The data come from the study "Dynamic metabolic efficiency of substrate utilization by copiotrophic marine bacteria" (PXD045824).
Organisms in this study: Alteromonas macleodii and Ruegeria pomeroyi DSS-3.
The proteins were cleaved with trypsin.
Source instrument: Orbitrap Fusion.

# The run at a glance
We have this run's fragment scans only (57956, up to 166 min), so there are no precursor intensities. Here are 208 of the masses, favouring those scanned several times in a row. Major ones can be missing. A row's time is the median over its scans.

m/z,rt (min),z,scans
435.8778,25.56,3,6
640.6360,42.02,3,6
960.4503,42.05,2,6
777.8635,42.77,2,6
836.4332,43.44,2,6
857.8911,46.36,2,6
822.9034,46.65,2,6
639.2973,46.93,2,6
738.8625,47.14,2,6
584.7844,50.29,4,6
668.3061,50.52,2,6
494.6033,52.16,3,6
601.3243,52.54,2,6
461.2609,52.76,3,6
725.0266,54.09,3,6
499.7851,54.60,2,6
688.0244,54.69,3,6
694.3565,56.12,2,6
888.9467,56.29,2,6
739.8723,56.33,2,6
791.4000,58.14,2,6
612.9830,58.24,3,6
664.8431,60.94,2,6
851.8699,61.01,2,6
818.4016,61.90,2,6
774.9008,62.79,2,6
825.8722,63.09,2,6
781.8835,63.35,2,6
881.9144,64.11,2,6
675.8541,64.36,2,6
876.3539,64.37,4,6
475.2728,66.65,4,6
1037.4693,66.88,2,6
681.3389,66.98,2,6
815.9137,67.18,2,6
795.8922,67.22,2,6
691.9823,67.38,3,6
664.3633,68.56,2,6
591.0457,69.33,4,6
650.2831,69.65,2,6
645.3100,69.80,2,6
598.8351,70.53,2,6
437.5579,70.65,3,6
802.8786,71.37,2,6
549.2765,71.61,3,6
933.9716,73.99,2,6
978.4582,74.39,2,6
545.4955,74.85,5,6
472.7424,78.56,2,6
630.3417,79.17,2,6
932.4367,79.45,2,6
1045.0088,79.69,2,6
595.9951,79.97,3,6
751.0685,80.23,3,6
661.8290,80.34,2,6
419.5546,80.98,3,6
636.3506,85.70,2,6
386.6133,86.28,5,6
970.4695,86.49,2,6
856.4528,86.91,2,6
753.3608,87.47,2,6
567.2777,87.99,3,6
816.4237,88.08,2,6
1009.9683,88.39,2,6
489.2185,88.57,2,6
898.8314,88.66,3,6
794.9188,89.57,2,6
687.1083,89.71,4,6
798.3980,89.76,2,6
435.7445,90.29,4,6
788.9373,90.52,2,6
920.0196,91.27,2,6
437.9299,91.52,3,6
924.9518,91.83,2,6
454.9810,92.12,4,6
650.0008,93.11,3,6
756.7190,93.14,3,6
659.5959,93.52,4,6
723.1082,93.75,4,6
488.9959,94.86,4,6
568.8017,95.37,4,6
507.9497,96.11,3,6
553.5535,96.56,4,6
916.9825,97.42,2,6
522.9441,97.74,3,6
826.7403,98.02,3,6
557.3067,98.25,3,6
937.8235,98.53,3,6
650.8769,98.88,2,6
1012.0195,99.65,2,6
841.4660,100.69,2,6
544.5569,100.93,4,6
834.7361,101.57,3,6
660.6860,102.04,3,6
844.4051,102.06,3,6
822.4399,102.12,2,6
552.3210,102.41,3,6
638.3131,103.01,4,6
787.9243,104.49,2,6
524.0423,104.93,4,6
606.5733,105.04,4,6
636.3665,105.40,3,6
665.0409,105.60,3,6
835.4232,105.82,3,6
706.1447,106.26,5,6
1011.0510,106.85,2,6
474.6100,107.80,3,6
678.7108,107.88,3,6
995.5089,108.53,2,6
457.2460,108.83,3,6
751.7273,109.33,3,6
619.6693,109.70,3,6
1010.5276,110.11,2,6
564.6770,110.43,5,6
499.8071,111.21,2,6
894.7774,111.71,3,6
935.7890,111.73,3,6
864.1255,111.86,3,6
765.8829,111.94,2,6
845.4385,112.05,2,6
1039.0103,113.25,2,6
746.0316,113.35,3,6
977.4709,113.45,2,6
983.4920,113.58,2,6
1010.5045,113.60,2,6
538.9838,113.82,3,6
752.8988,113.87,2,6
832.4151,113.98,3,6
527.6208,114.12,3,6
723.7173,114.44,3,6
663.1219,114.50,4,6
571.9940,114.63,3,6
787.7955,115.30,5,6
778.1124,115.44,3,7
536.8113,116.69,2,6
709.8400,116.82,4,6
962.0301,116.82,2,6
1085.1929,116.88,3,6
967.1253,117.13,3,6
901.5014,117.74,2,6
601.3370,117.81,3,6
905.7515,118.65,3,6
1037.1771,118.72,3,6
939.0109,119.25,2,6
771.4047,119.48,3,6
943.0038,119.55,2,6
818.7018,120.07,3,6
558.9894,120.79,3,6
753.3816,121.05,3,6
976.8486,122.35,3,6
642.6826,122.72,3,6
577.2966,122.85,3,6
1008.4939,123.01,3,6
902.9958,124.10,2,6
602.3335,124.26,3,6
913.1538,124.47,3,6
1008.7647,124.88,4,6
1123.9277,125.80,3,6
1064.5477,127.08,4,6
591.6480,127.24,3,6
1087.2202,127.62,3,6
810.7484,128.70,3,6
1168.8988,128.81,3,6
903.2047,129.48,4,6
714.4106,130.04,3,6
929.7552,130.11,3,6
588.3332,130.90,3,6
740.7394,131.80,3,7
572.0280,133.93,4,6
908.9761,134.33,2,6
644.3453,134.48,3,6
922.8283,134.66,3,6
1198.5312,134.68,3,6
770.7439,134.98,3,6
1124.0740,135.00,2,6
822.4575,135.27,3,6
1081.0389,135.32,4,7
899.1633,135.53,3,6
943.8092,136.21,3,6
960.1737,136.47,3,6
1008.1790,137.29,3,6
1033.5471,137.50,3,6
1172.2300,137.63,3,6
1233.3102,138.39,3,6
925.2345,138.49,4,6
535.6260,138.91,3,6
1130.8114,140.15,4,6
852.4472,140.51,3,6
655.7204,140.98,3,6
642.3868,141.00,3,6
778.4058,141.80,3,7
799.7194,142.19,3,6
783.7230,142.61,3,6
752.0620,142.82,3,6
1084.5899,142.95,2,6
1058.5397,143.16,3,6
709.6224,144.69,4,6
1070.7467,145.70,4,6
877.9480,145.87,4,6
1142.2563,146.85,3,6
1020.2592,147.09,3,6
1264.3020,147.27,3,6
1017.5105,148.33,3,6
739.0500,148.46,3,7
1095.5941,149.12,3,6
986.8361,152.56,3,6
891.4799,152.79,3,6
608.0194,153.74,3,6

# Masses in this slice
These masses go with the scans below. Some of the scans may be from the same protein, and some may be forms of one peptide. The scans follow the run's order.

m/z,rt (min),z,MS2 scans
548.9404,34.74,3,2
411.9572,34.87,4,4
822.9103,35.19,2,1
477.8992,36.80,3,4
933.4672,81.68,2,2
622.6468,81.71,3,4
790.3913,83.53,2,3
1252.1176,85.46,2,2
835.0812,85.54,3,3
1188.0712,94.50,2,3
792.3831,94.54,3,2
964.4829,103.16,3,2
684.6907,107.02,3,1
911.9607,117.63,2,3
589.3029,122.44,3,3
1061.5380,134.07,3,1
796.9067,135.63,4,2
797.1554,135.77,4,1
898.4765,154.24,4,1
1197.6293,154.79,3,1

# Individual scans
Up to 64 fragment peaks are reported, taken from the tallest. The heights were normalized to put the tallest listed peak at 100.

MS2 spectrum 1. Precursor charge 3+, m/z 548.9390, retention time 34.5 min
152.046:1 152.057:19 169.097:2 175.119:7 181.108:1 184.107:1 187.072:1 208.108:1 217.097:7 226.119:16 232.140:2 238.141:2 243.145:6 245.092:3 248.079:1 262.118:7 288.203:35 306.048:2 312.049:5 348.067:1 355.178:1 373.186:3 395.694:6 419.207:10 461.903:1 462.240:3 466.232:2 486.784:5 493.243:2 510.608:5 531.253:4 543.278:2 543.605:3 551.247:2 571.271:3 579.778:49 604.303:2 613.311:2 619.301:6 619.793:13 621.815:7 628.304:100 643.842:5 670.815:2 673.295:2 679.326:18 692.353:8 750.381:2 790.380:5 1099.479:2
Interpretation: FNKPPAAEGEESRGR (0.99)
Source protein: Pterin-binding enzyme domain protein (SPO1863, Q5LSA5)
Ion assignments: 175.119 [y1], 232.140 [y2], 238.141 [y4^2], 790.380 [y7], 395.694 [y7^2], 531.253 [y10^2], 579.778 [y11^2], 628.304 [y12^2], 419.207 [y12^3], 692.353 [y13^2], 461.903 [y13^3], 262.118 [b2], 619.301 [y12-H2O^2], 619.793 [y12-NH3^2], 245.092 [b2-NH3], 373.186 [b3-NH3], 169.097 [internal-PA], 187.072 [internal-EG], 243.145 [internal-NK], 466.232 [internal-PPAAE]

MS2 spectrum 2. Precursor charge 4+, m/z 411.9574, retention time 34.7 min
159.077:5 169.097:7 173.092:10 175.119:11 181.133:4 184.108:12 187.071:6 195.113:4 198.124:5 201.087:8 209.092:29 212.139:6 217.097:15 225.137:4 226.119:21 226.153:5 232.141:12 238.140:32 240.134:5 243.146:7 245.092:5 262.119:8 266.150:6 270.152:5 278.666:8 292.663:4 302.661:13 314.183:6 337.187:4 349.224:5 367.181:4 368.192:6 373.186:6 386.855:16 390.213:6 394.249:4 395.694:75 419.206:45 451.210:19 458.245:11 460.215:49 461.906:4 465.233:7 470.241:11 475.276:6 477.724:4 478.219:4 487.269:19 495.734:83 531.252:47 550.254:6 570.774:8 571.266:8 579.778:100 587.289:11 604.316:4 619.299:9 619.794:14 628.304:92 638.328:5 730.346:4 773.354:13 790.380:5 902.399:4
The same neutral mass as scan 1, in a different charge state and at about the same time. Recurring here: scan 1's y4^2, y7, y7^2, y10^2, y11^2, y12^2, y12^3 and y13^3.
Interpretation: FNKPPAAEGEESRGR (0.99)
Source protein: Pterin-binding enzyme domain protein (SPO1863, Q5LSA5)
Ion assignments: 175.119 [y1], 232.141 [y2], 475.276 [y4], 238.140 [y4^2], 604.316 [y5], 302.661 [y5^2], 367.181 [y6^2], 790.380 [y7], 395.694 [y7^2], 460.215 [y8^2], 495.734 [y9^2], 531.252 [y10^2], 579.778 [y11^2], 386.855 [y11^3], 628.304 [y12^2], 419.206 [y12^3], 461.906 [y13^3], 262.119 [b2], 390.213 [b3], 487.269 [b4], 292.663 [b5^2], 458.245 [y4-NH3], 587.289 [y5-NH3], 773.354 [y7-NH3], 902.399 [y8-NH3], 451.210 [y8-H2O^2], 570.774 [y11-H2O^2], 571.266 [y11-NH3^2], 619.299 [y12-H2O^2], 619.794 [y12-NH3^2], 245.092 [b2-NH3], 373.186 [b3-NH3], 470.241 [b4-NH3], 638.328 [b6-NH3], 159.077 [internal-EG-CO], 169.097 [internal-PA], 173.092 [internal-AE-CO], 187.071 [internal-EG], 195.113 [internal-PP], 201.087 [internal-AE], 226.153 [internal-KP], 240.134 [internal-PAA], 243.146 [internal-NK], 266.150 [internal-PPA], 337.187 [internal-PPAA]

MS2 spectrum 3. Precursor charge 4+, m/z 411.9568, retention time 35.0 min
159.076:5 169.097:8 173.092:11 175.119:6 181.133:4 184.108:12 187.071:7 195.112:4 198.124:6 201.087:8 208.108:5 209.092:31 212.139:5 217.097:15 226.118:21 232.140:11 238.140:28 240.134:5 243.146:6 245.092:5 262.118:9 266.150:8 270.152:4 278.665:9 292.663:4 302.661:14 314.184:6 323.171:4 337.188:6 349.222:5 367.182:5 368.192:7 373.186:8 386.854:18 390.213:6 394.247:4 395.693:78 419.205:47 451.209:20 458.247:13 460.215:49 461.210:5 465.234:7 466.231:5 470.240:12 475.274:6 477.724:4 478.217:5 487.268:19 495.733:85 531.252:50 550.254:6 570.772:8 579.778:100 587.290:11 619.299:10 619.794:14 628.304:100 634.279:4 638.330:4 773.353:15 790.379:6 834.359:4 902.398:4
Same precursor as scan 2 and at about the same time. Shared peaks include scan 2's y7^2, y8^2, y9^2, y10^2, y11^2, y11^3, y12^2 and y12^3.
Interpretation: FNKPPAAEGEESRGR (0.99)
Source protein: Pterin-binding enzyme domain protein (SPO1863, Q5LSA5)
Ion assignments: 175.119 [y1], 232.140 [y2], 475.274 [y4], 238.140 [y4^2], 302.661 [y5^2], 367.182 [y6^2], 790.379 [y7], 395.693 [y7^2], 460.215 [y8^2], 495.733 [y9^2], 531.252 [y10^2], 579.778 [y11^2], 386.854 [y11^3], 628.304 [y12^2], 419.205 [y12^3], 262.118 [b2], 390.213 [b3], 487.268 [b4], 292.663 [b5^2], 458.247 [y4-NH3], 587.290 [y5-NH3], 773.353 [y7-NH3], 902.398 [y8-NH3], 451.209 [y8-H2O^2], 570.772 [y11-H2O^2], 619.299 [y12-H2O^2], 619.794 [y12-NH3^2], 245.092 [b2-NH3], 373.186 [b3-NH3], 470.240 [b4-NH3], 638.330 [b6-NH3], 159.076 [internal-EG-CO], 169.097 [internal-PA], 173.092 [internal-AE-CO], 187.071 [internal-EG], 195.112 [internal-PP], 201.087 [internal-AE], 240.134 [internal-PAA], 243.146 [internal-NK], 266.150 [internal-PPA], 337.188 [internal-PPAA], 394.247 [internal-KPPA], 466.231 [internal-PPAAE]

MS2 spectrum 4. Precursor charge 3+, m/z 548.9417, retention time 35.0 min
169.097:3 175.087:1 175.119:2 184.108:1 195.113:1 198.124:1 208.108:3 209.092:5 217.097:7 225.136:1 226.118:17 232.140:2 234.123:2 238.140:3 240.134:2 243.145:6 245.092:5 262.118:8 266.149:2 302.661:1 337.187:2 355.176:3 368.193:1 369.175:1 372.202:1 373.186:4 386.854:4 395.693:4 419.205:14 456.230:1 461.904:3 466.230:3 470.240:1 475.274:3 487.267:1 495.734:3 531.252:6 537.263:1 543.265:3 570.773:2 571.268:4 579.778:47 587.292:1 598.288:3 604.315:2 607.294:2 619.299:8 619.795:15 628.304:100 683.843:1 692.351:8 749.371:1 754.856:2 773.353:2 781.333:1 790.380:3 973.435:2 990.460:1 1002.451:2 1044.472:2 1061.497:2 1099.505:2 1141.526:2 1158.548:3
The same neutral mass as scan 2, in a different charge state and at about the same time. The peaks in common include that scan's y7, y7^2, y9^2, y10^2, y11^2, y12^2, y12^3 and y13^3.
Interpretation: FNKPPAAEGEESRGR (0.99)
Source protein: Pterin-binding enzyme domain protein (SPO1863, Q5LSA5)
Ion assignments: 175.119 [y1], 232.140 [y2], 475.274 [y4], 238.140 [y4^2], 604.315 [y5], 302.661 [y5^2], 790.380 [y7], 395.693 [y7^2], 990.460 [y9], 495.734 [y9^2], 1061.497 [y10], 531.252 [y10^2], 1158.548 [y11], 579.778 [y11^2], 628.304 [y12^2], 419.205 [y12^3], 692.351 [y13^2], 461.904 [y13^3], 749.371 [y14^2], 262.118 [b2], 487.267 [b4], 587.292 [y5-NH3], 773.353 [y7-NH3], 973.435 [y9-NH3], 1044.472 [y10-NH3], 1141.526 [y11-NH3], 570.773 [y11-H2O^2], 571.268 [y11-NH3^2], 619.299 [y12-H2O^2], 619.795 [y12-NH3^2], 683.843 [y13-NH3^2], 245.092 [b2-NH3], 372.202 [b3-H2O], 373.186 [b3-NH3], 470.240 [b4-NH3], 234.123 [a2], 543.265 [precursor-NH3^3], 169.097 [internal-PA], 195.113 [internal-PP], 240.134 [internal-PAA], 243.145 [internal-NK], 266.149 [internal-PPA], 337.187 [internal-PPAA], 369.175 [internal-PAAE], 466.230 [internal-PPAAE]

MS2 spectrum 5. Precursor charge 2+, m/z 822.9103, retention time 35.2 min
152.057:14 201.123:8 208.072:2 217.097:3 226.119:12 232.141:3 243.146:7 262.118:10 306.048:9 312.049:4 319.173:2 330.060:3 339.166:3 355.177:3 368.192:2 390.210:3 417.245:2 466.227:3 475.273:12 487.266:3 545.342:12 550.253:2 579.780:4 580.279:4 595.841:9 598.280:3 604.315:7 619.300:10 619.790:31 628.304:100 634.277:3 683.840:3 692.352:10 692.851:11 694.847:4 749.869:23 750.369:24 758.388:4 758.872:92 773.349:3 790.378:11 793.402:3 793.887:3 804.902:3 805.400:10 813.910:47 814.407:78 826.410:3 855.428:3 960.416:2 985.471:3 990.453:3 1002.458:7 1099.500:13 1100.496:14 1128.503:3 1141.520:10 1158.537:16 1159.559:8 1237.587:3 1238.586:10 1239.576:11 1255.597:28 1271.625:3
Same neutral mass as scan 4, in a different charge state and at about the same time. Shared peaks include scan 4's y4, y5, y7, y9, y11, y11^2, y12^2 and y13^2.
Interpretation: FNKPPAAEGEESRGR (0.99)
Source protein: Pterin-binding enzyme domain protein (SPO1863, Q5LSA5)
Ion assignments: 232.141 [y2], 475.273 [y4], 604.315 [y5], 790.378 [y7], 990.453 [y9], 1158.537 [y11], 579.780 [y11^2], 1255.597 [y12], 628.304 [y12^2], 692.352 [y13^2], 262.118 [b2], 390.210 [b3], 487.266 [b4], 855.428 [b8], 773.349 [y7-NH3], 1141.520 [y11-NH3], 1237.587 [y12-H2O], 1238.586 [y12-NH3], 619.300 [y12-H2O^2], 619.790 [y12-NH3^2], 683.840 [y13-NH3^2], 1239.576 [b12-H2O], 813.910 [precursor-H2O^2], 243.146 [internal-NK], 466.227 [internal-PPAAE], 580.279 [y11^2 iso1], 692.851 [y13^2 iso1], 814.407 [precursor-H2O^2 iso1]

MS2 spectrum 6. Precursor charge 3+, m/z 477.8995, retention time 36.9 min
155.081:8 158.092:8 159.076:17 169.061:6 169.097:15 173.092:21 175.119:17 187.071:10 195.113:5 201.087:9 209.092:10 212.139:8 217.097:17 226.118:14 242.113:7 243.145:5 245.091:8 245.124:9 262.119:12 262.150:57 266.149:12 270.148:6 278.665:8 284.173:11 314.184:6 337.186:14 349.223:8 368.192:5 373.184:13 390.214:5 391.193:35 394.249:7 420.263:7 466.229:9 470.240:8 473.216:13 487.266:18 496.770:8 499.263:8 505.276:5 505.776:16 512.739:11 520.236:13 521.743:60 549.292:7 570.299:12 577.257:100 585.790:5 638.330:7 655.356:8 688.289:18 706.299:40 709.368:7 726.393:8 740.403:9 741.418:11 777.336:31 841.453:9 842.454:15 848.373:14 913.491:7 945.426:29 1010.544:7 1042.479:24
Compared with scan 1, this peptide measures about 213.12 Da lighter. Recurring here: that scan's b2 and y1. Moved by the same mass, divided by the ion's charge: scan 1's y7 to 577.257 (y5 here), y11^2 to 473.216 (y9^2 here), y12^2 to 521.743 (y10^2 here), y13^2 to 585.790 (y11^2 here).
Interpretation: FNKPPAAEGEESR (0.99)
Source protein: Pterin-binding enzyme domain protein (SPO1863, Q5LSA5)
Ion assignments: 175.119 [y1], 262.150 [y2], 391.193 [y3], 520.236 [y4], 577.257 [y5], 706.299 [y6], 777.336 [y7], 848.373 [y8], 945.426 [y9], 473.216 [y9^2], 1042.479 [y10], 521.743 [y10^2], 585.790 [y11^2], 262.119 [b2], 390.214 [b3], 487.266 [b4], 655.356 [b6], 726.393 [b7], 158.092 [y1-NH3], 245.124 [y2-NH3], 688.289 [y6-H2O], 245.091 [b2-NH3], 373.184 [b3-NH3], 470.240 [b4-NH3], 638.330 [b6-NH3], 709.368 [b7-NH3], 512.739 [b10-NH3^2], 159.076 [internal-EG-CO], 169.061 [internal-EG-H2O], 169.097 [internal-PA], 173.092 [internal-AE-CO], 187.071 [internal-EG], 195.113 [internal-PP], 201.087 [internal-AE], 243.145 [internal-NK], 266.149 [internal-PPA], 337.186 [internal-PPAA], 466.229 [internal-PPAAE]

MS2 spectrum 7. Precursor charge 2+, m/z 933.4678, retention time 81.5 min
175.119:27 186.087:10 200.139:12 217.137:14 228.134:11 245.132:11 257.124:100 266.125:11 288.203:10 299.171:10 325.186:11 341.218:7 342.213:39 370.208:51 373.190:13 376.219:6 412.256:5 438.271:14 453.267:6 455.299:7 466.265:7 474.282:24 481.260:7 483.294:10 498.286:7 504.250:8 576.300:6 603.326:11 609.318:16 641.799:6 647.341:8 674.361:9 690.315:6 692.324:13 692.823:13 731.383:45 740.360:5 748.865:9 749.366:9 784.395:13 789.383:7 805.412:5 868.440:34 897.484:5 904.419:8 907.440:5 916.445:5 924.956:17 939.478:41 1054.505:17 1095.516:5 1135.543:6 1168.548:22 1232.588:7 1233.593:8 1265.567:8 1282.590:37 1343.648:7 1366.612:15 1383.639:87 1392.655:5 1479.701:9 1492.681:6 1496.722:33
Interpretation: AANLLTNNDAHGAEWIR (0.99)
Source protein: Pterin-binding enzyme domain protein (SPO1863, Q5LSA5)
Ion assignments: 175.119 [y1], 288.203 [y2], 474.282 [y3], 603.326 [y4], 674.361 [y5], 731.383 [y6], 868.440 [y7], 939.478 [y8], 1054.505 [y9], 1168.548 [y10], 1282.590 [y11], 641.799 [y11^2], 1383.639 [y12], 692.324 [y12^2], 1496.722 [y13], 748.865 [y13^2], 805.412 [y14^2], 257.124 [b3], 370.208 [b4], 483.294 [b5], 1135.543 [b11], 1392.655 [b14], 1265.567 [y11-NH3], 1366.612 [y12-NH3], 1479.701 [y13-NH3], 466.265 [b5-NH3], 342.213 [a4], 455.299 [a5], 924.956 [precursor-NH3^2], 186.087 [internal-AN], 200.139 [internal-NL-CO], 228.134 [internal-NL], 266.125 [internal-AHG], 299.171 [internal-ANL], 341.218 [internal-NLL], 412.256 [internal-ANLL], 692.823 [y12^2 iso1], 749.366 [y13^2 iso1]
Looks chimeric with: IMVHQPSGGYQGQASDIMIHAAETQK (3+), giving 245.132 [b2], 376.219 [y3], 481.260 [b4], 576.300 [y5], 609.318 [b5], 784.395 [y7], 897.484 [y8], 907.440 [b9]

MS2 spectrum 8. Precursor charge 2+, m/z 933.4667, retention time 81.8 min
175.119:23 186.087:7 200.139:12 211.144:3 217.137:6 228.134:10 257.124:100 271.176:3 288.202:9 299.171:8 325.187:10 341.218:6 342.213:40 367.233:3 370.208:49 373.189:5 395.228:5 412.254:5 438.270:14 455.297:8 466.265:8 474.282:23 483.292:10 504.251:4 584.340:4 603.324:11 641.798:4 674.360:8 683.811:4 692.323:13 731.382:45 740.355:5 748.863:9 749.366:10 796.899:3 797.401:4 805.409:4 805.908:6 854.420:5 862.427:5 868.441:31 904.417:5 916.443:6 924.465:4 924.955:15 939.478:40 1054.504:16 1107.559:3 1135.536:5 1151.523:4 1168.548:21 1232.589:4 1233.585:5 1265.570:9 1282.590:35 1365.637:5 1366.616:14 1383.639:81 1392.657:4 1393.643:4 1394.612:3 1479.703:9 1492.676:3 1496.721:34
The same precursor as scan 7 and at about the same time. The peaks in common include scan 7's y10, y11, y11^2, y12, y12^2, y13, y13^2 and y14^2.
Interpretation: AANLLTNNDAHGAEWIR (0.99)
Source protein: Pterin-binding enzyme domain protein (SPO1863, Q5LSA5)
Ion assignments: 175.119 [y1], 288.202 [y2], 474.282 [y3], 603.324 [y4], 674.360 [y5], 731.382 [y6], 868.441 [y7], 939.478 [y8], 1054.504 [y9], 1168.548 [y10], 1282.590 [y11], 641.798 [y11^2], 1383.639 [y12], 692.323 [y12^2], 1496.721 [y13], 748.863 [y13^2], 805.409 [y14^2], 862.427 [y15^2], 257.124 [b3], 370.208 [b4], 483.292 [b5], 584.340 [b6], 1392.657 [b14], 271.176 [y2-NH3], 1151.523 [y10-NH3], 1265.570 [y11-NH3], 1365.637 [y12-H2O], 1366.616 [y12-NH3], 683.811 [y12-NH3^2], 1479.703 [y13-NH3], 740.355 [y13-NH3^2], 796.899 [y14-NH3^2], 466.265 [b5-NH3], 342.213 [a4], 455.297 [a5], 924.465 [precursor-H2O^2], 924.955 [precursor-NH3^2], 186.087 [internal-AN], 200.139 [internal-NL-CO], 228.134 [internal-NL], 299.171 [internal-ANL], 341.218 [internal-NLL], 412.254 [internal-ANLL], 749.366 [y13^2 iso1], 797.401 [y14-NH3^2 iso1], 805.908 [y14^2 iso1]
Looks chimeric with: MIQMQTNLDVADNSGAR (2+), giving 373.189 [b3], 504.251 [y5], 904.417 [y9], 1232.589 [y12]

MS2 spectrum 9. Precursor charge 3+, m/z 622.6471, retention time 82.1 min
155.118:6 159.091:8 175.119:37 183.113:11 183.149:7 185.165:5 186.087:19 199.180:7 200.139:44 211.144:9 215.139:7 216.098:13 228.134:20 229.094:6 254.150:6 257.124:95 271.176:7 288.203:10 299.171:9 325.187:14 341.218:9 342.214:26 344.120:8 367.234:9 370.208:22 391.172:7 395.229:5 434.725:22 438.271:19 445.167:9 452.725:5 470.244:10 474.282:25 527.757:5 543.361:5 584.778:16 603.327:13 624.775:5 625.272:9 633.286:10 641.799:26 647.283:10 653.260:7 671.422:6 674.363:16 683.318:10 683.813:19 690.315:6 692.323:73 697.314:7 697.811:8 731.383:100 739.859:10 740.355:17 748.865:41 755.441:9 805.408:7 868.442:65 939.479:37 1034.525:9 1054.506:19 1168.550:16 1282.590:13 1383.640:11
Same neutral mass as scan 8, at another charge and at about the same time. Shared peaks include scan 8's y9, y10, y11, y11^2, y12, y12^2, y13^2 and y14^2.
Interpretation: AANLLTNNDAHGAEWIR (0.99)
Source protein: Pterin-binding enzyme domain protein (SPO1863, Q5LSA5)
Ion assignments: 175.119 [y1], 288.203 [y2], 474.282 [y3], 603.327 [y4], 674.363 [y5], 731.383 [y6], 868.442 [y7], 434.725 [y7^2], 939.479 [y8], 470.244 [y8^2], 1054.506 [y9], 527.757 [y9^2], 1168.550 [y10], 584.778 [y10^2], 1282.590 [y11], 641.799 [y11^2], 1383.640 [y12], 692.323 [y12^2], 748.865 [y13^2], 805.408 [y14^2], 257.124 [b3], 370.208 [b4], 271.176 [y2-NH3], 633.286 [y11-NH3^2], 683.318 [y12-H2O^2], 683.813 [y12-NH3^2], 739.859 [y13-H2O^2], 740.355 [y13-NH3^2], 342.214 [a4], 186.087 [internal-AN], 200.139 [internal-NL-CO], 215.139 [internal-LT], 216.098 [internal-TN], 228.134 [internal-NL], 229.094 [internal-NN], 299.171 [internal-ANL], 341.218 [internal-NLL], 344.120 [internal-NND], 445.167 [internal-TNND], 159.091 [W immonium]

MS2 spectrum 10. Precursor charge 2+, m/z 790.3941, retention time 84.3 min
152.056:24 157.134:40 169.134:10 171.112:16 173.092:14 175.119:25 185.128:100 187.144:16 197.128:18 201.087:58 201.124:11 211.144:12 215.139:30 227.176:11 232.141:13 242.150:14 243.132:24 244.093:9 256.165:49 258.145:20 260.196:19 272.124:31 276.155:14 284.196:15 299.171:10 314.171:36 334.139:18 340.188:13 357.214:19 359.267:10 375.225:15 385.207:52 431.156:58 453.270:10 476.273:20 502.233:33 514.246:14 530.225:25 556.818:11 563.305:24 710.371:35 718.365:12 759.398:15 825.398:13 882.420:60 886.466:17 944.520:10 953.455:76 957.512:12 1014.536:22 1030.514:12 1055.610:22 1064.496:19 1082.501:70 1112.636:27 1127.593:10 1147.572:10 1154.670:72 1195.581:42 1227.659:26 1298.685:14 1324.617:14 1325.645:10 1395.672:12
Interpretation: LAAELEAGDFSTVEK (0.99)
Source protein: Pterin-binding enzyme domain protein (SPO1863, Q5LSA5)
Ion assignments: 276.155 [y2], 375.225 [y3], 476.273 [y4], 563.305 [y5], 710.371 [y6], 825.398 [y7], 882.420 [y8], 953.455 [y9], 1082.501 [y10], 1195.581 [y11], 1324.617 [y12], 1395.672 [y13], 185.128 [b2], 256.165 [b3], 385.207 [b4], 258.145 [y2-H2O], 357.214 [y3-H2O], 1064.496 [y10-H2O], 157.134 [a2], 173.092 [internal-AE-CO], 201.087 [internal-AE], 201.124 [internal-TV], 215.139 [internal-EL-CO], 243.132 [internal-EL], 244.093 [internal-AGD], 272.124 [internal-AAE], 314.171 [internal-AEL]

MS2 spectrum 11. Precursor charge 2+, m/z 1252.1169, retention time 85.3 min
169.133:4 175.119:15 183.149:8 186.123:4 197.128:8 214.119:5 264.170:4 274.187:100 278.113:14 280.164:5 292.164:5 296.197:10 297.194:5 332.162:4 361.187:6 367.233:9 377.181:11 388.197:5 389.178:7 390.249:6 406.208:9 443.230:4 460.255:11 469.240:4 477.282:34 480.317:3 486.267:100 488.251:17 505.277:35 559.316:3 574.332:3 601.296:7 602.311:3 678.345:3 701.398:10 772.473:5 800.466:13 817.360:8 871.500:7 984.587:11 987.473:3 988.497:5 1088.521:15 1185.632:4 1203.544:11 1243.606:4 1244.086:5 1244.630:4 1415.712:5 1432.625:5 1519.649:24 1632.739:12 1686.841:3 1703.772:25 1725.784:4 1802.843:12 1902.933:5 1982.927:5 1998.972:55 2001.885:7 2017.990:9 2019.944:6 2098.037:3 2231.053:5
Interpretation: KYNVPVVAISNDDTGISEDPDVR (0.99)
Source protein: Pterin-binding enzyme domain protein (SPO1863, Q5LSA5)
Ion assignments: 175.119 [y1], 274.187 [y2], 486.267 [y4], 601.296 [y5], 817.360 [y7], 987.473 [y9], 1088.521 [y10], 1203.544 [y11], 1432.625 [y13], 1519.649 [y14], 1632.739 [y15], 1703.772 [y16], 1802.843 [y17], 1998.972 [y19], 2098.037 [y20], 292.164 [b2], 406.208 [b3], 505.277 [b4], 701.398 [b6], 800.466 [b7], 871.500 [b8], 984.587 [b9], 1415.712 [b13], 1902.933 [b18], 2017.990 [b19], 469.240 [y4-NH3], 388.197 [b3-H2O], 389.178 [b3-NH3], 488.251 [b4-NH3], 264.170 [a2], 477.282 [a4], 772.473 [a7], 1243.606 [precursor-NH3^2], 169.133 [internal-VP-CO], 186.123 [internal-NV-CO], 197.128 [internal-VP], 214.119 [internal-NV], 278.113 [internal-YN], 296.197 [internal-VPV], 367.233 [internal-PVVA], 377.181 [internal-YNV], 480.317 [internal-PVVAI]

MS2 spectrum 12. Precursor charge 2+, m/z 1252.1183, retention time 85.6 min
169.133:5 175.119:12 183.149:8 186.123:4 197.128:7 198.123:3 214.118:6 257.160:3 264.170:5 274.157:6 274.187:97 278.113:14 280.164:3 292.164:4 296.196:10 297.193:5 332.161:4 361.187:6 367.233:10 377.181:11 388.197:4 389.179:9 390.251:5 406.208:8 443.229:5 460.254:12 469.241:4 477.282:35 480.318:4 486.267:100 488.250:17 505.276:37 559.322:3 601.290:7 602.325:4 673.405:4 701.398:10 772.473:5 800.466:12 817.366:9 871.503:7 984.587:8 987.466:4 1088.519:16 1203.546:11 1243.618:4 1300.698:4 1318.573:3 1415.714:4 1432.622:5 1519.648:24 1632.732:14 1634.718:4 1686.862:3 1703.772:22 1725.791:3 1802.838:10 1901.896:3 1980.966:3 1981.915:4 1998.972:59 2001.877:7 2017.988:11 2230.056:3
Same precursor as scan 11 and at about the same time. The peaks in common include that scan's y10, y11, y13, y14, y15, y16, y17 and y19.
Interpretation: KYNVPVVAISNDDTGISEDPDVR (0.99)
Source protein: Pterin-binding enzyme domain protein (SPO1863, Q5LSA5)
Ion assignments: 175.119 [y1], 274.187 [y2], 486.267 [y4], 601.290 [y5], 817.366 [y7], 987.466 [y9], 1088.519 [y10], 1203.546 [y11], 1318.573 [y12], 1432.622 [y13], 1519.648 [y14], 1632.732 [y15], 1703.772 [y16], 1802.838 [y17], 1901.896 [y18], 1998.972 [y19], 292.164 [b2], 406.208 [b3], 505.276 [b4], 602.325 [b5], 701.398 [b6], 800.466 [b7], 871.503 [b8], 984.587 [b9], 1300.698 [b12], 1415.714 [b13], 1686.862 [b16], 2230.056 [b21], 257.160 [y2-NH3], 469.241 [y4-NH3], 1981.915 [y19-NH3], 274.157 [b2-H2O], 388.197 [b3-H2O], 389.179 [b3-NH3], 488.250 [b4-NH3], 264.170 [a2], 477.282 [a4], 673.405 [a6], 772.473 [a7], 169.133 [internal-VP-CO], 186.123 [internal-NV-CO], 197.128 [internal-VP], 214.118 [internal-NV], 278.113 [internal-YN], 296.196 [internal-VPV], 367.233 [internal-PVVA], 377.181 [internal-YNV], 480.318 [internal-PVVAI]

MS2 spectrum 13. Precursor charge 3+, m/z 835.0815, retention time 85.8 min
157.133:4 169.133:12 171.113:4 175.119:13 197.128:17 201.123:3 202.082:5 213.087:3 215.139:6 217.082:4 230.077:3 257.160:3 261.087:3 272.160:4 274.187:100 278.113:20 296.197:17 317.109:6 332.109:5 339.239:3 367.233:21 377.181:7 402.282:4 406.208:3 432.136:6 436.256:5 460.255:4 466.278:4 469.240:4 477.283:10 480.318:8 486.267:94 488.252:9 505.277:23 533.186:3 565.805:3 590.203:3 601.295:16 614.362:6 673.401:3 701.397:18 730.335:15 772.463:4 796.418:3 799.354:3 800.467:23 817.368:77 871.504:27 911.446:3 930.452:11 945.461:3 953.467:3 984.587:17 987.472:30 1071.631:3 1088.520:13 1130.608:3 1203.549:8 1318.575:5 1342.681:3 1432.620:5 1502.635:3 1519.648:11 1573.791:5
The same neutral mass as scan 12, in a different charge state and at about the same time. Shared peaks include scan 12's y5, y7, y9, y10, y11, y12, y13 and y14.
Interpretation: KYNVPVVAISNDDTGISEDPDVR (0.99)
Source protein: Pterin-binding enzyme domain protein (SPO1863, Q5LSA5)
Ion assignments: 175.119 [y1], 274.187 [y2], 486.267 [y4], 601.295 [y5], 730.335 [y6], 817.368 [y7], 930.452 [y8], 987.472 [y9], 1088.520 [y10], 1203.549 [y11], 1318.575 [y12], 1432.620 [y13], 1519.648 [y14], 406.208 [b3], 505.277 [b4], 701.397 [b6], 800.467 [b7], 871.504 [b8], 436.256 [b8^2], 984.587 [b9], 1573.791 [b15], 257.160 [y2-NH3], 469.240 [y4-NH3], 799.354 [y7-H2O], 1502.635 [y14-NH3], 488.252 [b4-NH3], 477.283 [a4], 673.401 [a6], 169.133 [internal-VP-CO], 171.113 [internal-VA], 197.128 [internal-VP], 201.123 [internal-IS], 202.082 [internal-SN], 213.087 [internal-DP], 217.082 [internal-DT], 230.077 [internal-ND], 272.160 [internal-AIS], 278.113 [internal-YN], 296.197 [internal-VPV], 317.109 [internal-SND], 332.109 [internal-DDT], 367.233 [internal-PVVA], 377.181 [internal-YNV], 432.136 [internal-SNDD], 480.318 [internal-PVVAI]

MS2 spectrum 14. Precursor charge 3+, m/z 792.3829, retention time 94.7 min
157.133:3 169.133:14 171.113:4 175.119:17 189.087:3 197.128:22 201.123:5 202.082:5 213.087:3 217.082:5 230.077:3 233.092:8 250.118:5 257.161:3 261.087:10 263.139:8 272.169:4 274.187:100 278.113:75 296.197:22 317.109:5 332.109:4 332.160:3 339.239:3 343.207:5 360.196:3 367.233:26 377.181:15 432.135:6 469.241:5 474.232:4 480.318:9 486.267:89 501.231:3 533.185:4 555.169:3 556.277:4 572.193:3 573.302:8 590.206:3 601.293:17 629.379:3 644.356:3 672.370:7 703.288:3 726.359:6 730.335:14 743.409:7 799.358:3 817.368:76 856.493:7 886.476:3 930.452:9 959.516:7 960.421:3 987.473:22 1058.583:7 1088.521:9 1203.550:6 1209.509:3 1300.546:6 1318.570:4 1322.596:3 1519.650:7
Against scan 11, the neutral mass is about 128.09 Da lighter. Recurring here: that scan's y2, y4, y5, y7, y9, y10, y11 and y14. Shifted by that mass: that scan's b3 to 278.113 (b2 here), b4 to 377.181 (b3 here), b6 to 573.302 (b5 here), b7 to 672.370 (b6 here), b8 to 743.409 (b7 here).
Interpretation: YNVPVVAISNDDTGISEDPDVR (0.99)
Source protein: Pterin-binding enzyme domain protein (SPO1863, Q5LSA5)
Ion assignments: 175.119 [y1], 274.187 [y2], 486.267 [y4], 601.293 [y5], 730.335 [y6], 817.368 [y7], 930.452 [y8], 987.473 [y9], 1088.521 [y10], 1203.550 [y11], 1318.570 [y12], 1519.650 [y14], 278.113 [b2], 377.181 [b3], 474.232 [b4], 573.302 [b5], 672.370 [b6], 743.409 [b7], 856.493 [b8], 257.161 [y2-NH3], 469.241 [y4-NH3], 799.358 [y7-H2O], 261.087 [b2-NH3], 556.277 [b5-NH3], 250.118 [a2], 169.133 [internal-VP-CO], 171.113 [internal-VA], 189.087 [internal-DT-CO], 197.128 [internal-VP], 201.123 [internal-IS], 202.082 [internal-SN], 213.087 [internal-DP], 217.082 [internal-DT], 230.077 [internal-ND], 296.197 [internal-VPV], 317.109 [internal-SND], 332.109 [internal-DDT], 367.233 [internal-PVVA], 432.135 [internal-SNDD], 480.318 [internal-PVVAI]

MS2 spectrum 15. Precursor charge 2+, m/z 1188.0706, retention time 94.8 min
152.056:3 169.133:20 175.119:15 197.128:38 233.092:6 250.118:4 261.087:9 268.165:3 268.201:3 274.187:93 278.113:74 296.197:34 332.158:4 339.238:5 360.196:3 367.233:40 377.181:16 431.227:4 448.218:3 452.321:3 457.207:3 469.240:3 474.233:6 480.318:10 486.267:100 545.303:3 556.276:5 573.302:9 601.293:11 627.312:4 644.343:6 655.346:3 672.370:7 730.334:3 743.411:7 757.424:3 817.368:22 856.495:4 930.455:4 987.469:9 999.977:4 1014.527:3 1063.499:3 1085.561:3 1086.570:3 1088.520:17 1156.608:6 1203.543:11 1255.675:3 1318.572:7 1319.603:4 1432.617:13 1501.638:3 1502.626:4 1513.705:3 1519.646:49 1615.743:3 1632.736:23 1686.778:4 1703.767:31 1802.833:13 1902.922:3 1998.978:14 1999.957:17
Same neutral mass as scan 14, in a different charge state and at about the same time. Recurring here: that scan's y6, y7, y8, y9, y10, y11, y12 and y14.
Interpretation: YNVPVVAISNDDTGISEDPDVR (0.99)
Source protein: Pterin-binding enzyme domain protein (SPO1863, Q5LSA5)
Ion assignments: 175.119 [y1], 274.187 [y2], 486.267 [y4], 601.293 [y5], 730.334 [y6], 817.368 [y7], 930.455 [y8], 987.469 [y9], 1088.520 [y10], 1203.543 [y11], 1318.572 [y12], 1432.617 [y13], 1519.646 [y14], 1632.736 [y15], 1703.767 [y16], 1802.833 [y17], 999.977 [y19^2], 278.113 [b2], 377.181 [b3], 474.233 [b4], 573.302 [b5], 672.370 [b6], 743.411 [b7], 856.495 [b8], 469.240 [y4-NH3], 1501.638 [y14-H2O], 1502.626 [y14-NH3], 261.087 [b2-NH3], 457.207 [b4-NH3], 556.276 [b5-NH3], 655.346 [b6-NH3], 250.118 [a2], 545.303 [a5], 169.133 [internal-VP-CO], 197.128 [internal-VP], 296.197 [internal-VPV], 367.233 [internal-PVVA], 480.318 [internal-PVVAI]

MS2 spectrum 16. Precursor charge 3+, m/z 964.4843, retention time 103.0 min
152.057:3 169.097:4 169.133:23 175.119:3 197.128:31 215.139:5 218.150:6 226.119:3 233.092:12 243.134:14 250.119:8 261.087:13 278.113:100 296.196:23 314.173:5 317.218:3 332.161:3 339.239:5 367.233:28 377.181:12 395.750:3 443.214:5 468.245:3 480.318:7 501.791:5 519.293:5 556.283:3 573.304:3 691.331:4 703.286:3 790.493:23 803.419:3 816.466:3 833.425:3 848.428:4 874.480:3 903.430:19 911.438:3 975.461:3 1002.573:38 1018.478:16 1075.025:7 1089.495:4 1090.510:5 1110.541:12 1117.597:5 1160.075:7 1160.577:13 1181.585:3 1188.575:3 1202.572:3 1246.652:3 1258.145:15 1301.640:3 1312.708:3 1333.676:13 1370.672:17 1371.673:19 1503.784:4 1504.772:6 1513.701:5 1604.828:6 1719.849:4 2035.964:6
Against scan 14, the neutral mass is about 516.30 Da heavier. Recurring here: scan 14's b2, b3 and b5. Shifted by that mass: scan 14's y2 to 790.493 (y7 here), y4 to 1002.573 (y9 here), y5 to 1117.597 (y10 here), y6 to 1246.652 (y11 here), y7 to 1333.676 (y12 here).
Interpretation: YNVPVVAISNDDTGISEDPDVRFAVAK (0.99)
Source protein: Pterin-binding enzyme domain protein (SPO1863, Q5LSA5)
Ion assignments: 218.150 [y2], 317.218 [y3], 790.493 [y7], 395.750 [y7^2], 1002.573 [y9], 501.791 [y9^2], 1117.597 [y10], 1246.652 [y11], 1333.676 [y12], 1503.784 [y14], 1604.828 [y15], 1719.849 [y16], 2035.964 [y19], 1018.478 [y19^2], 1075.025 [y20^2], 1110.541 [y21^2], 1160.075 [y22^2], 1258.145 [y24^2], 278.113 [b2], 377.181 [b3], 573.304 [b5], 261.087 [b2-NH3], 250.119 [a2], 169.133 [internal-VP-CO], 197.128 [internal-VP], 296.196 [internal-VPV], 367.233 [internal-PVVA], 480.318 [internal-PVVAI], 1160.577 [y22^2 iso1]
Looks chimeric with: IEIEAPALADPDTGTAWR (2+), giving 175.119 [y1], 243.134 [b2], 903.430 [y8], 1089.495 [y10], 1202.572 [y11], 1370.672 [y13]

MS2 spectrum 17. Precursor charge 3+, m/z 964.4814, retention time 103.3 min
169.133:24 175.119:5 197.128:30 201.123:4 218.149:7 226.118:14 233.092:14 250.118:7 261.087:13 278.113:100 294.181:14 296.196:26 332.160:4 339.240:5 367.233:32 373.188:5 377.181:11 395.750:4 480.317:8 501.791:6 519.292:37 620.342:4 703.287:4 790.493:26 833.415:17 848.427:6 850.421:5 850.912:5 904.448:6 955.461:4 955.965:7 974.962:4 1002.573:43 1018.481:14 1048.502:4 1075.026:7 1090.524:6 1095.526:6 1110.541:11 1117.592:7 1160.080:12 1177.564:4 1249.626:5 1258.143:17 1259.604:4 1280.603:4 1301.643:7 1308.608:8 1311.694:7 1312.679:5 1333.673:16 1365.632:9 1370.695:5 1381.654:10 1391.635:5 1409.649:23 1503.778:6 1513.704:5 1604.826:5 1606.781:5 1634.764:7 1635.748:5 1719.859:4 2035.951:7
Same precursor as scan 16 and at about the same time. Shared peaks include that scan's y15, y16, y19, y19^2, y20^2, y21^2, y22^2 and y24^2.
Interpretation: YNVPVVAISNDDTGISEDPDVRFAVAK (0.99)
Source protein: Pterin-binding enzyme domain protein (SPO1863, Q5LSA5)
Ion assignments: 218.149 [y2], 790.493 [y7], 395.750 [y7^2], 1002.573 [y9], 501.791 [y9^2], 1117.592 [y10], 1333.673 [y12], 1503.778 [y14], 1604.826 [y15], 1719.859 [y16], 974.962 [y18^2], 2035.951 [y19], 1018.481 [y19^2], 1075.026 [y20^2], 1110.541 [y21^2], 1160.080 [y22^2], 1258.143 [y24^2], 278.113 [b2], 377.181 [b3], 201.123 [y2-NH3], 1249.626 [y24-NH3^2], 261.087 [b2-NH3], 250.118 [a2], 169.133 [internal-VP-CO], 197.128 [internal-VP], 296.196 [internal-VPV], 367.233 [internal-PVVA], 480.317 [internal-PVVAI]

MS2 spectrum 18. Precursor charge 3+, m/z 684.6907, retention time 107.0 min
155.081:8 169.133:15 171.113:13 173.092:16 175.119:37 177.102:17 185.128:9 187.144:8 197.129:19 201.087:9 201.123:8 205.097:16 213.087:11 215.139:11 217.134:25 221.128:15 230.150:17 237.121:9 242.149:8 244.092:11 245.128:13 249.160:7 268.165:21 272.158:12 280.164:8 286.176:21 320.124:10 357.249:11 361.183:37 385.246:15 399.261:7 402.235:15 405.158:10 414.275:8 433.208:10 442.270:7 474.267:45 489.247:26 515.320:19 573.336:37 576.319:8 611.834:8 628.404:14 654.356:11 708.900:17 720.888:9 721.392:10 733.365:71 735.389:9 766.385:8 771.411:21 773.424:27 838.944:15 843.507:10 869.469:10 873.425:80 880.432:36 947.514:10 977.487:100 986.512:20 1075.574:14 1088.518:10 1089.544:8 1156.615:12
Interpretation: TKTAIIGFDQPFC(+57.02)VIGER (0.99)
Source protein: Pterin-binding enzyme domain protein (SPO1863, Q5LSA5)
Ion assignments: 175.119 [y1], 361.183 [y3], 474.267 [y4], 573.336 [y5], 733.365 [y6], 880.432 [y7], 977.487 [y8], 489.247 [y8^2], 230.150 [b2], 402.235 [b4], 515.320 [b5], 628.404 [b6], 947.514 [b9], 1075.574 [b10], 1088.518 [y9-NH3], 249.160 [b5-H2O^2], 155.081 [internal-TA-H2O], 171.113 [internal-IG], 173.092 [internal-TA], 177.102 [internal-GF-CO], 185.128 [internal-AI], 205.097 [internal-GF], 217.134 [internal-PF-CO], 244.092 [internal-DQ], 245.128 [internal-PF], 268.165 [internal-TAI-H2O], 286.176 [internal-TAI], 320.124 [internal-GFD], 399.261 [internal-TAII], 405.158 [internal-PFC(+57.02)], 433.208 [internal-IGFD]

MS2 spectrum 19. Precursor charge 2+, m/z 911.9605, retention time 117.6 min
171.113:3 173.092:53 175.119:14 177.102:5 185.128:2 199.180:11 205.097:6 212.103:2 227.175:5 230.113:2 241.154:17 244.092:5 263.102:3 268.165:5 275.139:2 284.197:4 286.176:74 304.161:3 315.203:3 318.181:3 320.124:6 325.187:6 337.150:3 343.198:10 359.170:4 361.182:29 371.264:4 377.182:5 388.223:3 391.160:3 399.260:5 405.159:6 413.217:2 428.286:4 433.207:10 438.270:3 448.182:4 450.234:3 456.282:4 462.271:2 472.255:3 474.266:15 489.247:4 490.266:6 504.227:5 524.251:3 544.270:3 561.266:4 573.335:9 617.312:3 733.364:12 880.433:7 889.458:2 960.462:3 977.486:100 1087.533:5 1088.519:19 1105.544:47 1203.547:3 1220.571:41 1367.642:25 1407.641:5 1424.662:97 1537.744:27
Compared with scan 18, this peptide measures about 229.14 Da lighter. Recurring here: scan 18's y1, y3, y4, y5, y6, y7, y8 and y8^2. Shifted by that mass: that scan's b4 to 173.092 (b2 here), b5 to 286.176 (b3 here), b6 to 399.260 (b4 here).
Interpretation: TAIIGFDQPFC(+57.02)VIGER (0.99)
Source protein: Pterin-binding enzyme domain protein (SPO1863, Q5LSA5)
Ion assignments: 175.119 [y1], 304.161 [y2], 361.182 [y3], 474.266 [y4], 573.335 [y5], 733.364 [y6], 880.433 [y7], 977.486 [y8], 489.247 [y8^2], 1105.544 [y9], 1220.571 [y10], 1367.642 [y11], 1424.662 [y12], 1537.744 [y13], 173.092 [b2], 286.176 [b3], 399.260 [b4], 456.282 [b5], 960.462 [y8-NH3], 1087.533 [y9-H2O], 1088.519 [y9-NH3], 544.270 [y9-H2O^2], 1203.547 [y10-NH3], 1407.641 [y12-NH3], 268.165 [b3-H2O], 438.270 [b5-H2O], 371.264 [a4], 428.286 [a5], 171.113 [internal-IG], 177.102 [internal-GF-CO], 185.128 [internal-AI], 199.180 [internal-II-CO], 205.097 [internal-GF], 227.175 [internal-II], 244.092 [internal-DQ], 263.102 [internal-FD], 284.197 [internal-IIG], 318.181 [internal-IGF], 320.124 [internal-GFD], 391.160 [internal-FDQ], 405.159 [internal-PFC(+57.02)], 433.207 [internal-IGFD], 448.182 [internal-GFDQ], 504.227 [internal-PFC(+57.02)V], 617.312 [internal-PFC(+57.02)VI]

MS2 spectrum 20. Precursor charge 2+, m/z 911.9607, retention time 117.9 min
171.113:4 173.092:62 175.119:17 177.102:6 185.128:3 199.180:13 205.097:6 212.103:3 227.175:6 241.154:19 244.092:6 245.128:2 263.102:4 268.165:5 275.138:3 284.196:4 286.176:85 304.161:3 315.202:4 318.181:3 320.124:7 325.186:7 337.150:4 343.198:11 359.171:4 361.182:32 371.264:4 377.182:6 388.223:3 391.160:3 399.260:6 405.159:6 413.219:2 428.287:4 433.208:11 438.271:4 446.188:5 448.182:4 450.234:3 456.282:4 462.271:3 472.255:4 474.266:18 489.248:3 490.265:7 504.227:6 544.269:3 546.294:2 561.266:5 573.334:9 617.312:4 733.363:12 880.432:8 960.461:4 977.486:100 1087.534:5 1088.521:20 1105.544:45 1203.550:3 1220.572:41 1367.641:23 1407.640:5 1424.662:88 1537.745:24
Same precursor as scan 19 and at about the same time. The peaks in common include scan 19's y7, y8, y8^2, y9, y10, y11, y12 and y13.
Interpretation: TAIIGFDQPFC(+57.02)VIGER (0.99)
Source protein: Pterin-binding enzyme domain protein (SPO1863, Q5LSA5)
Ion assignments: 175.119 [y1], 304.161 [y2], 361.182 [y3], 474.266 [y4], 573.334 [y5], 733.363 [y6], 880.432 [y7], 977.486 [y8], 489.248 [y8^2], 1105.544 [y9], 1220.572 [y10], 1367.641 [y11], 1424.662 [y12], 1537.745 [y13], 173.092 [b2], 286.176 [b3], 399.260 [b4], 456.282 [b5], 960.461 [y8-NH3], 1087.534 [y9-H2O], 1088.521 [y9-NH3], 544.269 [y9-H2O^2], 1203.550 [y10-NH3], 1407.640 [y12-NH3], 268.165 [b3-H2O], 438.271 [b5-H2O], 371.264 [a4], 428.287 [a5], 171.113 [internal-IG], 177.102 [internal-GF-CO], 185.128 [internal-AI], 199.180 [internal-II-CO], 205.097 [internal-GF], 227.175 [internal-II], 244.092 [internal-DQ], 245.128 [internal-PF], 263.102 [internal-FD], 284.196 [internal-IIG], 318.181 [internal-IGF], 320.124 [internal-GFD], 391.160 [internal-FDQ], 405.159 [internal-PFC(+57.02)], 433.208 [internal-IGFD], 448.182 [internal-GFDQ], 504.227 [internal-PFC(+57.02)V], 617.312 [internal-PFC(+57.02)VI]

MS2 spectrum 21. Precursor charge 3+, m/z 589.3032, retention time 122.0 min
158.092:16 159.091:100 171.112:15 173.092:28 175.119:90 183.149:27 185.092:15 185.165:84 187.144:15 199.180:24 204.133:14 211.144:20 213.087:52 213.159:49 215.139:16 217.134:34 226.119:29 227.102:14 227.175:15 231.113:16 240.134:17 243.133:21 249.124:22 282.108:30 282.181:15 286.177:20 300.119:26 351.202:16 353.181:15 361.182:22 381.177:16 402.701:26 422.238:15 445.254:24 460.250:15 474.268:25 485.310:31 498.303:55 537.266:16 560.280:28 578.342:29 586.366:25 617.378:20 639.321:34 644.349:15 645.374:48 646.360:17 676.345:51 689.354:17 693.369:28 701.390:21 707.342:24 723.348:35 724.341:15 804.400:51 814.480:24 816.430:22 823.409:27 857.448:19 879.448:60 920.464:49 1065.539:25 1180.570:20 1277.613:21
Against scan 19, the neutral mass is about 57.02 Da lighter. Shared peaks include that scan's b2, b3, y1, y3 and y4. Moved by the same mass: scan 19's y6 to 676.345, y7 to 823.409, y8 to 920.464.
Interpretation: TAIIGFDQPFCVIGER (0.99)
Source protein: Pterin-binding enzyme domain protein (SPO1863, Q5LSA5)
Ion assignments: 175.119 [y1], 361.182 [y3], 474.268 [y4], 676.345 [y6], 823.409 [y7], 920.464 [y8], 173.092 [b2], 286.177 [b3], 158.092 [y1-NH3]

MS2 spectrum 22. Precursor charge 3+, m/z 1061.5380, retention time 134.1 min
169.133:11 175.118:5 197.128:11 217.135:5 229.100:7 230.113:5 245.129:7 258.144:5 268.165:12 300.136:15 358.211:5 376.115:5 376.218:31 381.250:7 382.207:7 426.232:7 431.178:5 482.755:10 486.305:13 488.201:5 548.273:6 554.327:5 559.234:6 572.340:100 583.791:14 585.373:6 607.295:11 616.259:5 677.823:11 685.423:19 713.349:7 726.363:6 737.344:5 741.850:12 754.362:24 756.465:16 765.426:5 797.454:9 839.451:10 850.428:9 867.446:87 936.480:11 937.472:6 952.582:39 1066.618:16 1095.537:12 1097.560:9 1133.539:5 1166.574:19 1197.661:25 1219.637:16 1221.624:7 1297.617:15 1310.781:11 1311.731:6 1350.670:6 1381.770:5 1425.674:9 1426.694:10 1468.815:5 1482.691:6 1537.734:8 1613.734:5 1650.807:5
Interpretation: HGINNAFLPMAMGAGMTSAIMNPVALPVTQK (0.99)
Source protein: Pterin-binding enzyme domain protein (SPO1863, Q5LSA5)
Ion assignments: 376.218 [y3], 572.340 [y5], 685.423 [y6], 756.465 [y7], 952.582 [y9], 1066.618 [y10], 1197.661 [y11], 1468.815 [y14], 607.295 [b6], 754.362 [b7], 867.446 [b8], 482.755 [b9^2], 1095.537 [b10], 548.273 [b10^2], 1166.574 [b11], 583.791 [b11^2], 1297.617 [b12], 677.823 [b13^2], 1425.674 [b14], 1482.691 [b15], 741.850 [b15^2], 1613.734 [b16], 258.144 [y2-NH3], 358.211 [y3-H2O], 554.327 [y5-H2O], 726.363 [a7], 839.451 [a8], 169.133 [internal-PV-CO], 197.128 [internal-PV], 217.135 [internal-IM-CO], 229.100 [internal-PM], 230.113 [internal-TQ], 245.129 [internal-IM], 268.165 [internal-PVA], 300.136 [internal-PMA], 381.250 [internal-PVAL], 382.207 [internal-NPVA], 426.232 [internal-PVTQ], 431.178 [internal-PMAM], 488.201 [internal-PMAMG], 559.234 [internal-PMAMGA]

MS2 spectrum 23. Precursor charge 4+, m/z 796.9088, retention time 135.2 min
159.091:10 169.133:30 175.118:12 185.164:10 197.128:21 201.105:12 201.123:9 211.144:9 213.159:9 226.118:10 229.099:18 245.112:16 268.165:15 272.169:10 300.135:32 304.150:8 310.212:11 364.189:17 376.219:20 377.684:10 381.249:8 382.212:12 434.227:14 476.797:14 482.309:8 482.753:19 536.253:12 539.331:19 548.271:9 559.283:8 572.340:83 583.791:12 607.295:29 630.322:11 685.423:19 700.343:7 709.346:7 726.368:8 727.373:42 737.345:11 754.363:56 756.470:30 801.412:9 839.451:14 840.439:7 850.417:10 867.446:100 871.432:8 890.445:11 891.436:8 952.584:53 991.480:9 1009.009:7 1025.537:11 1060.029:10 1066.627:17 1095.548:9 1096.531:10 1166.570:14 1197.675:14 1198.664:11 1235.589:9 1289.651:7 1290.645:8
Interpretation: HGINNAFLPMAMGAGMTSAIMNPVALPVTQK picked at isotope +2 (0.90)
Source protein: Pterin-binding enzyme domain protein (SPO1863, Q5LSA5)
Ion assignments: 376.219 [y3], 572.340 [y5], 685.423 [y6], 756.470 [y7], 952.584 [y9], 476.797 [y9^2], 1066.627 [y10], 1197.675 [y11], 1009.009 [y20^2], 536.253 [b5], 607.295 [b6], 304.150 [b6^2], 754.363 [b7], 377.684 [b7^2], 867.446 [b8], 434.227 [b8^2], 482.753 [b9^2], 1095.548 [b10], 548.271 [b10^2], 1166.570 [b11], 583.791 [b11^2], 737.345 [b7-NH3], 850.417 [b8-NH3], 726.368 [a7], 839.451 [a8], 169.133 [internal-PV-CO], 197.128 [internal-PV], 201.105 [internal-PM-CO], 201.123 [internal-VT], 211.144 [internal-LP], 229.099 [internal-PM], 268.165 [internal-PVA], 300.135 [internal-PMA], 310.212 [internal-LPV], 381.249 [internal-PVAL], 727.373 [a7 iso1]

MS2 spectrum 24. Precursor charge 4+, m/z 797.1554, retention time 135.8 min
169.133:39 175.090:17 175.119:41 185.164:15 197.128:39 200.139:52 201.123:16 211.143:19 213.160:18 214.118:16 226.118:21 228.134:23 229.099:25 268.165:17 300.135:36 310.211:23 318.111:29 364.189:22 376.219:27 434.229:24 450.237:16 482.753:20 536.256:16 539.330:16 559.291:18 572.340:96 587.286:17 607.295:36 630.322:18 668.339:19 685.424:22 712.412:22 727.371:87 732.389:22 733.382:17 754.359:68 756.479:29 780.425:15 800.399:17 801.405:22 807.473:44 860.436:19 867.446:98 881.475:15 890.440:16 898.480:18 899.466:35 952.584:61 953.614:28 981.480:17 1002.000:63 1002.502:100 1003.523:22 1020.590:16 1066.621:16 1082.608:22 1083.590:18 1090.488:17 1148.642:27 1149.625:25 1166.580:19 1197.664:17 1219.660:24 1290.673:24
Interpretation: HGINNAFLPMAMGAGMTSAIMNPVALPVTQK picked at isotope +3 (0.90)
Source protein: Pterin-binding enzyme domain protein (SPO1863, Q5LSA5)
Ion assignments: 376.219 [y3], 572.340 [y5], 685.424 [y6], 952.584 [y9], 1066.621 [y10], 1197.664 [y11], 536.256 [b5], 607.295 [b6], 754.359 [b7], 867.446 [b8], 434.229 [b8^2], 482.753 [b9^2], 1166.580 [b11], 268.165 [internal-PVA], 300.135 [internal-PMA], 310.211 [internal-LPV]

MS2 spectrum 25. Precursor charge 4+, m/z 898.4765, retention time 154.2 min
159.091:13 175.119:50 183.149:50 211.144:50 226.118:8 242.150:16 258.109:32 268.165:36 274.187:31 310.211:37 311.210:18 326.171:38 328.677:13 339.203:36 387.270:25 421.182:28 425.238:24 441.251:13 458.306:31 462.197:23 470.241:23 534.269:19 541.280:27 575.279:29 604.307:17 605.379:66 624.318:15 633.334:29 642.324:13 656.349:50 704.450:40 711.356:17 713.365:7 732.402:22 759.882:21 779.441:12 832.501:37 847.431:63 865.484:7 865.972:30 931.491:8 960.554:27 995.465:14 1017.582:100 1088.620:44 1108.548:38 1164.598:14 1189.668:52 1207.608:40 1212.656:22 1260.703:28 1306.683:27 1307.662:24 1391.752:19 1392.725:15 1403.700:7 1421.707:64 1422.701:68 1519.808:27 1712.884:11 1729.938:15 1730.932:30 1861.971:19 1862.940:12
Interpretation: AADFGIPAHDIVVDPLVMPIGAMATAGQQVFALVR (0.99)
Source protein: Pterin-binding enzyme domain protein (SPO1863, Q5LSA5)
Ion assignments: 175.119 [y1], 274.187 [y2], 387.270 [y3], 458.306 [y4], 605.379 [y5], 704.450 [y6], 832.501 [y7], 960.554 [y8], 1017.582 [y9], 1088.620 [y10], 1189.668 [y11], 1260.703 [y12], 1391.752 [y13], 1519.808 [y15], 1729.938 [y17], 865.484 [y17^2], 258.109 [b3], 462.197 [b5], 575.279 [b6], 995.465 [b10], 1108.548 [b11], 1207.608 [b12], 604.307 [b12^2], 1306.683 [b13], 1421.707 [b14], 711.356 [b14^2], 759.882 [b15^2], 1730.932 [b17], 865.972 [b17^2], 1861.971 [b18], 931.491 [b18^2], 1403.700 [b14-H2O], 1712.884 [b17-H2O], 183.149 [internal-IP-CO], 211.144 [internal-IP], 242.150 [internal-IGA], 268.165 [internal-GIP], 310.211 [internal-PLV], 326.171 [internal-DPL], 339.203 [internal-GIPA], 421.182 [internal-PAHD], 425.238 [internal-VDPL], 441.251 [internal-PLVM], 470.241 [internal-PIGAM], 534.269 [internal-PAHDI], 541.280 [internal-PIGAMA], 633.334 [internal-PAHDIV], 1422.701 [b14 iso1]

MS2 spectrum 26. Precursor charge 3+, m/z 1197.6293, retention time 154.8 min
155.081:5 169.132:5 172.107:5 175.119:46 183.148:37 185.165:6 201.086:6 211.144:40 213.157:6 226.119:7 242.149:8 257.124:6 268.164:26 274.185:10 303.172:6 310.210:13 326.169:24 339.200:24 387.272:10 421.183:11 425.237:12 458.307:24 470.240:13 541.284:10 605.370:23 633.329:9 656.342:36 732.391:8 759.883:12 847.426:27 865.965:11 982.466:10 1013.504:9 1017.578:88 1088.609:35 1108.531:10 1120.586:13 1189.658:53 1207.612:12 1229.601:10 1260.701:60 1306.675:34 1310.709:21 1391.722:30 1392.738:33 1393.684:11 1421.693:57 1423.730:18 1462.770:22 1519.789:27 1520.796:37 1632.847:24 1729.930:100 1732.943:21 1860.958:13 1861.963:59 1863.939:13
Same neutral mass as scan 25, at another charge. Recurring here: that scan's y5, y9, y10, y11, y12, y13, y15 and y17.
Interpretation: AADFGIPAHDIVVDPLVMPIGAMATAGQQVFALVR (0.99)
Source protein: Pterin-binding enzyme domain protein (SPO1863, Q5LSA5)
Ion assignments: 175.119 [y1], 274.185 [y2], 387.272 [y3], 458.307 [y4], 605.370 [y5], 1017.578 [y9], 1088.609 [y10], 1189.658 [y11], 1260.701 [y12], 1391.722 [y13], 1462.770 [y14], 1519.789 [y15], 1632.847 [y16], 1729.930 [y17], 1860.958 [y18], 1108.531 [b11], 1207.612 [b12], 1306.675 [b13], 1421.693 [b14], 759.883 [b15^2], 865.965 [b17^2], 1861.963 [b18], 183.148 [internal-IP-CO], 185.165 [internal-IV-CO], 211.144 [internal-IP], 213.157 [internal-IV], 242.149 [internal-IGA], 257.124 [internal-QQ], 268.164 [internal-GIP], 310.210 [internal-PLV], 326.169 [internal-DPL], 339.200 [internal-GIPA], 421.183 [internal-PAHD], 425.237 [internal-VDPL], 470.240 [internal-PIGAM], 633.329 [internal-PAHDIV], 1520.796 [y15 iso1]

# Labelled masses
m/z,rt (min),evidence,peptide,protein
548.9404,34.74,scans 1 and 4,FNKPPAAEGEESRGR,Pterin-binding enzyme domain protein (Q5LSA5)
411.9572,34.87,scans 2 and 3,FNKPPAAEGEESRGR,Pterin-binding enzyme domain protein (Q5LSA5)
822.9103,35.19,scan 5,FNKPPAAEGEESRGR,Pterin-binding enzyme domain protein (Q5LSA5)
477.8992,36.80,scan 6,FNKPPAAEGEESR,Pterin-binding enzyme domain protein (Q5LSA5)
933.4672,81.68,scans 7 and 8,AANLLTNNDAHGAEWIR,Pterin-binding enzyme domain protein (Q5LSA5)
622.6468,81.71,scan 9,AANLLTNNDAHGAEWIR,Pterin-binding enzyme domain protein (Q5LSA5)
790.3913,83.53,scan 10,LAAELEAGDFSTVEK,Pterin-binding enzyme domain protein (Q5LSA5)
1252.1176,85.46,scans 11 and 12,KYNVPVVAISNDDTGISEDPDVR,Pterin-binding enzyme domain protein (Q5LSA5)
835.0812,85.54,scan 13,KYNVPVVAISNDDTGISEDPDVR,Pterin-binding enzyme domain protein (Q5LSA5)
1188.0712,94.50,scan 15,YNVPVVAISNDDTGISEDPDVR,Pterin-binding enzyme domain protein (Q5LSA5)
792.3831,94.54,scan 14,YNVPVVAISNDDTGISEDPDVR,Pterin-binding enzyme domain protein (Q5LSA5)
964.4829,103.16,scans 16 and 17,YNVPVVAISNDDTGISEDPDVRFAVAK,Pterin-binding enzyme domain protein (Q5LSA5)
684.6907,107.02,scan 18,TKTAIIGFDQPFC(+57.02)VIGER,Pterin-binding enzyme domain protein (Q5LSA5)
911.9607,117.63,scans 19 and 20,TAIIGFDQPFC(+57.02)VIGER,Pterin-binding enzyme domain protein (Q5LSA5)
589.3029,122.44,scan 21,TAIIGFDQPFCVIGER,Pterin-binding enzyme domain protein (Q5LSA5)
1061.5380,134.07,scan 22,HGINNAFLPMAMGAGMTSAIMNPVALPVTQK,Pterin-binding enzyme domain protein (Q5LSA5)
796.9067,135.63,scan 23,HGINNAFLPMAMGAGMTSAIMNPVALPVTQK picked at isotope +2,Pterin-binding enzyme domain protein (Q5LSA5)
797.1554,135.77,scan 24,HGINNAFLPMAMGAGMTSAIMNPVALPVTQK picked at isotope +3,Pterin-binding enzyme domain protein (Q5LSA5)
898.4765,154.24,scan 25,AADFGIPAHDIVVDPLVMPIGAMATAGQQVFALVR,Pterin-binding enzyme domain protein (Q5LSA5)
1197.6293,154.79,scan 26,AADFGIPAHDIVVDPLVMPIGAMATAGQQVFALVR,Pterin-binding enzyme domain protein (Q5LSA5)

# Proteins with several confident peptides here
- Scans 1, 2, 3, 4, 5, 6, 7, 8, 9, 10, 11, 12, 13, 14, 15, 16, 17, 18, 19, 20, 21, 22, 23, 24, 25 and 26: 11 peptides of Pterin-binding enzyme domain protein (SPO1863, Q5LSA5). These scans cover residues 10-27, 36-50, 142-169, 175-209, 234-264 and 311-342 of its 353 residues.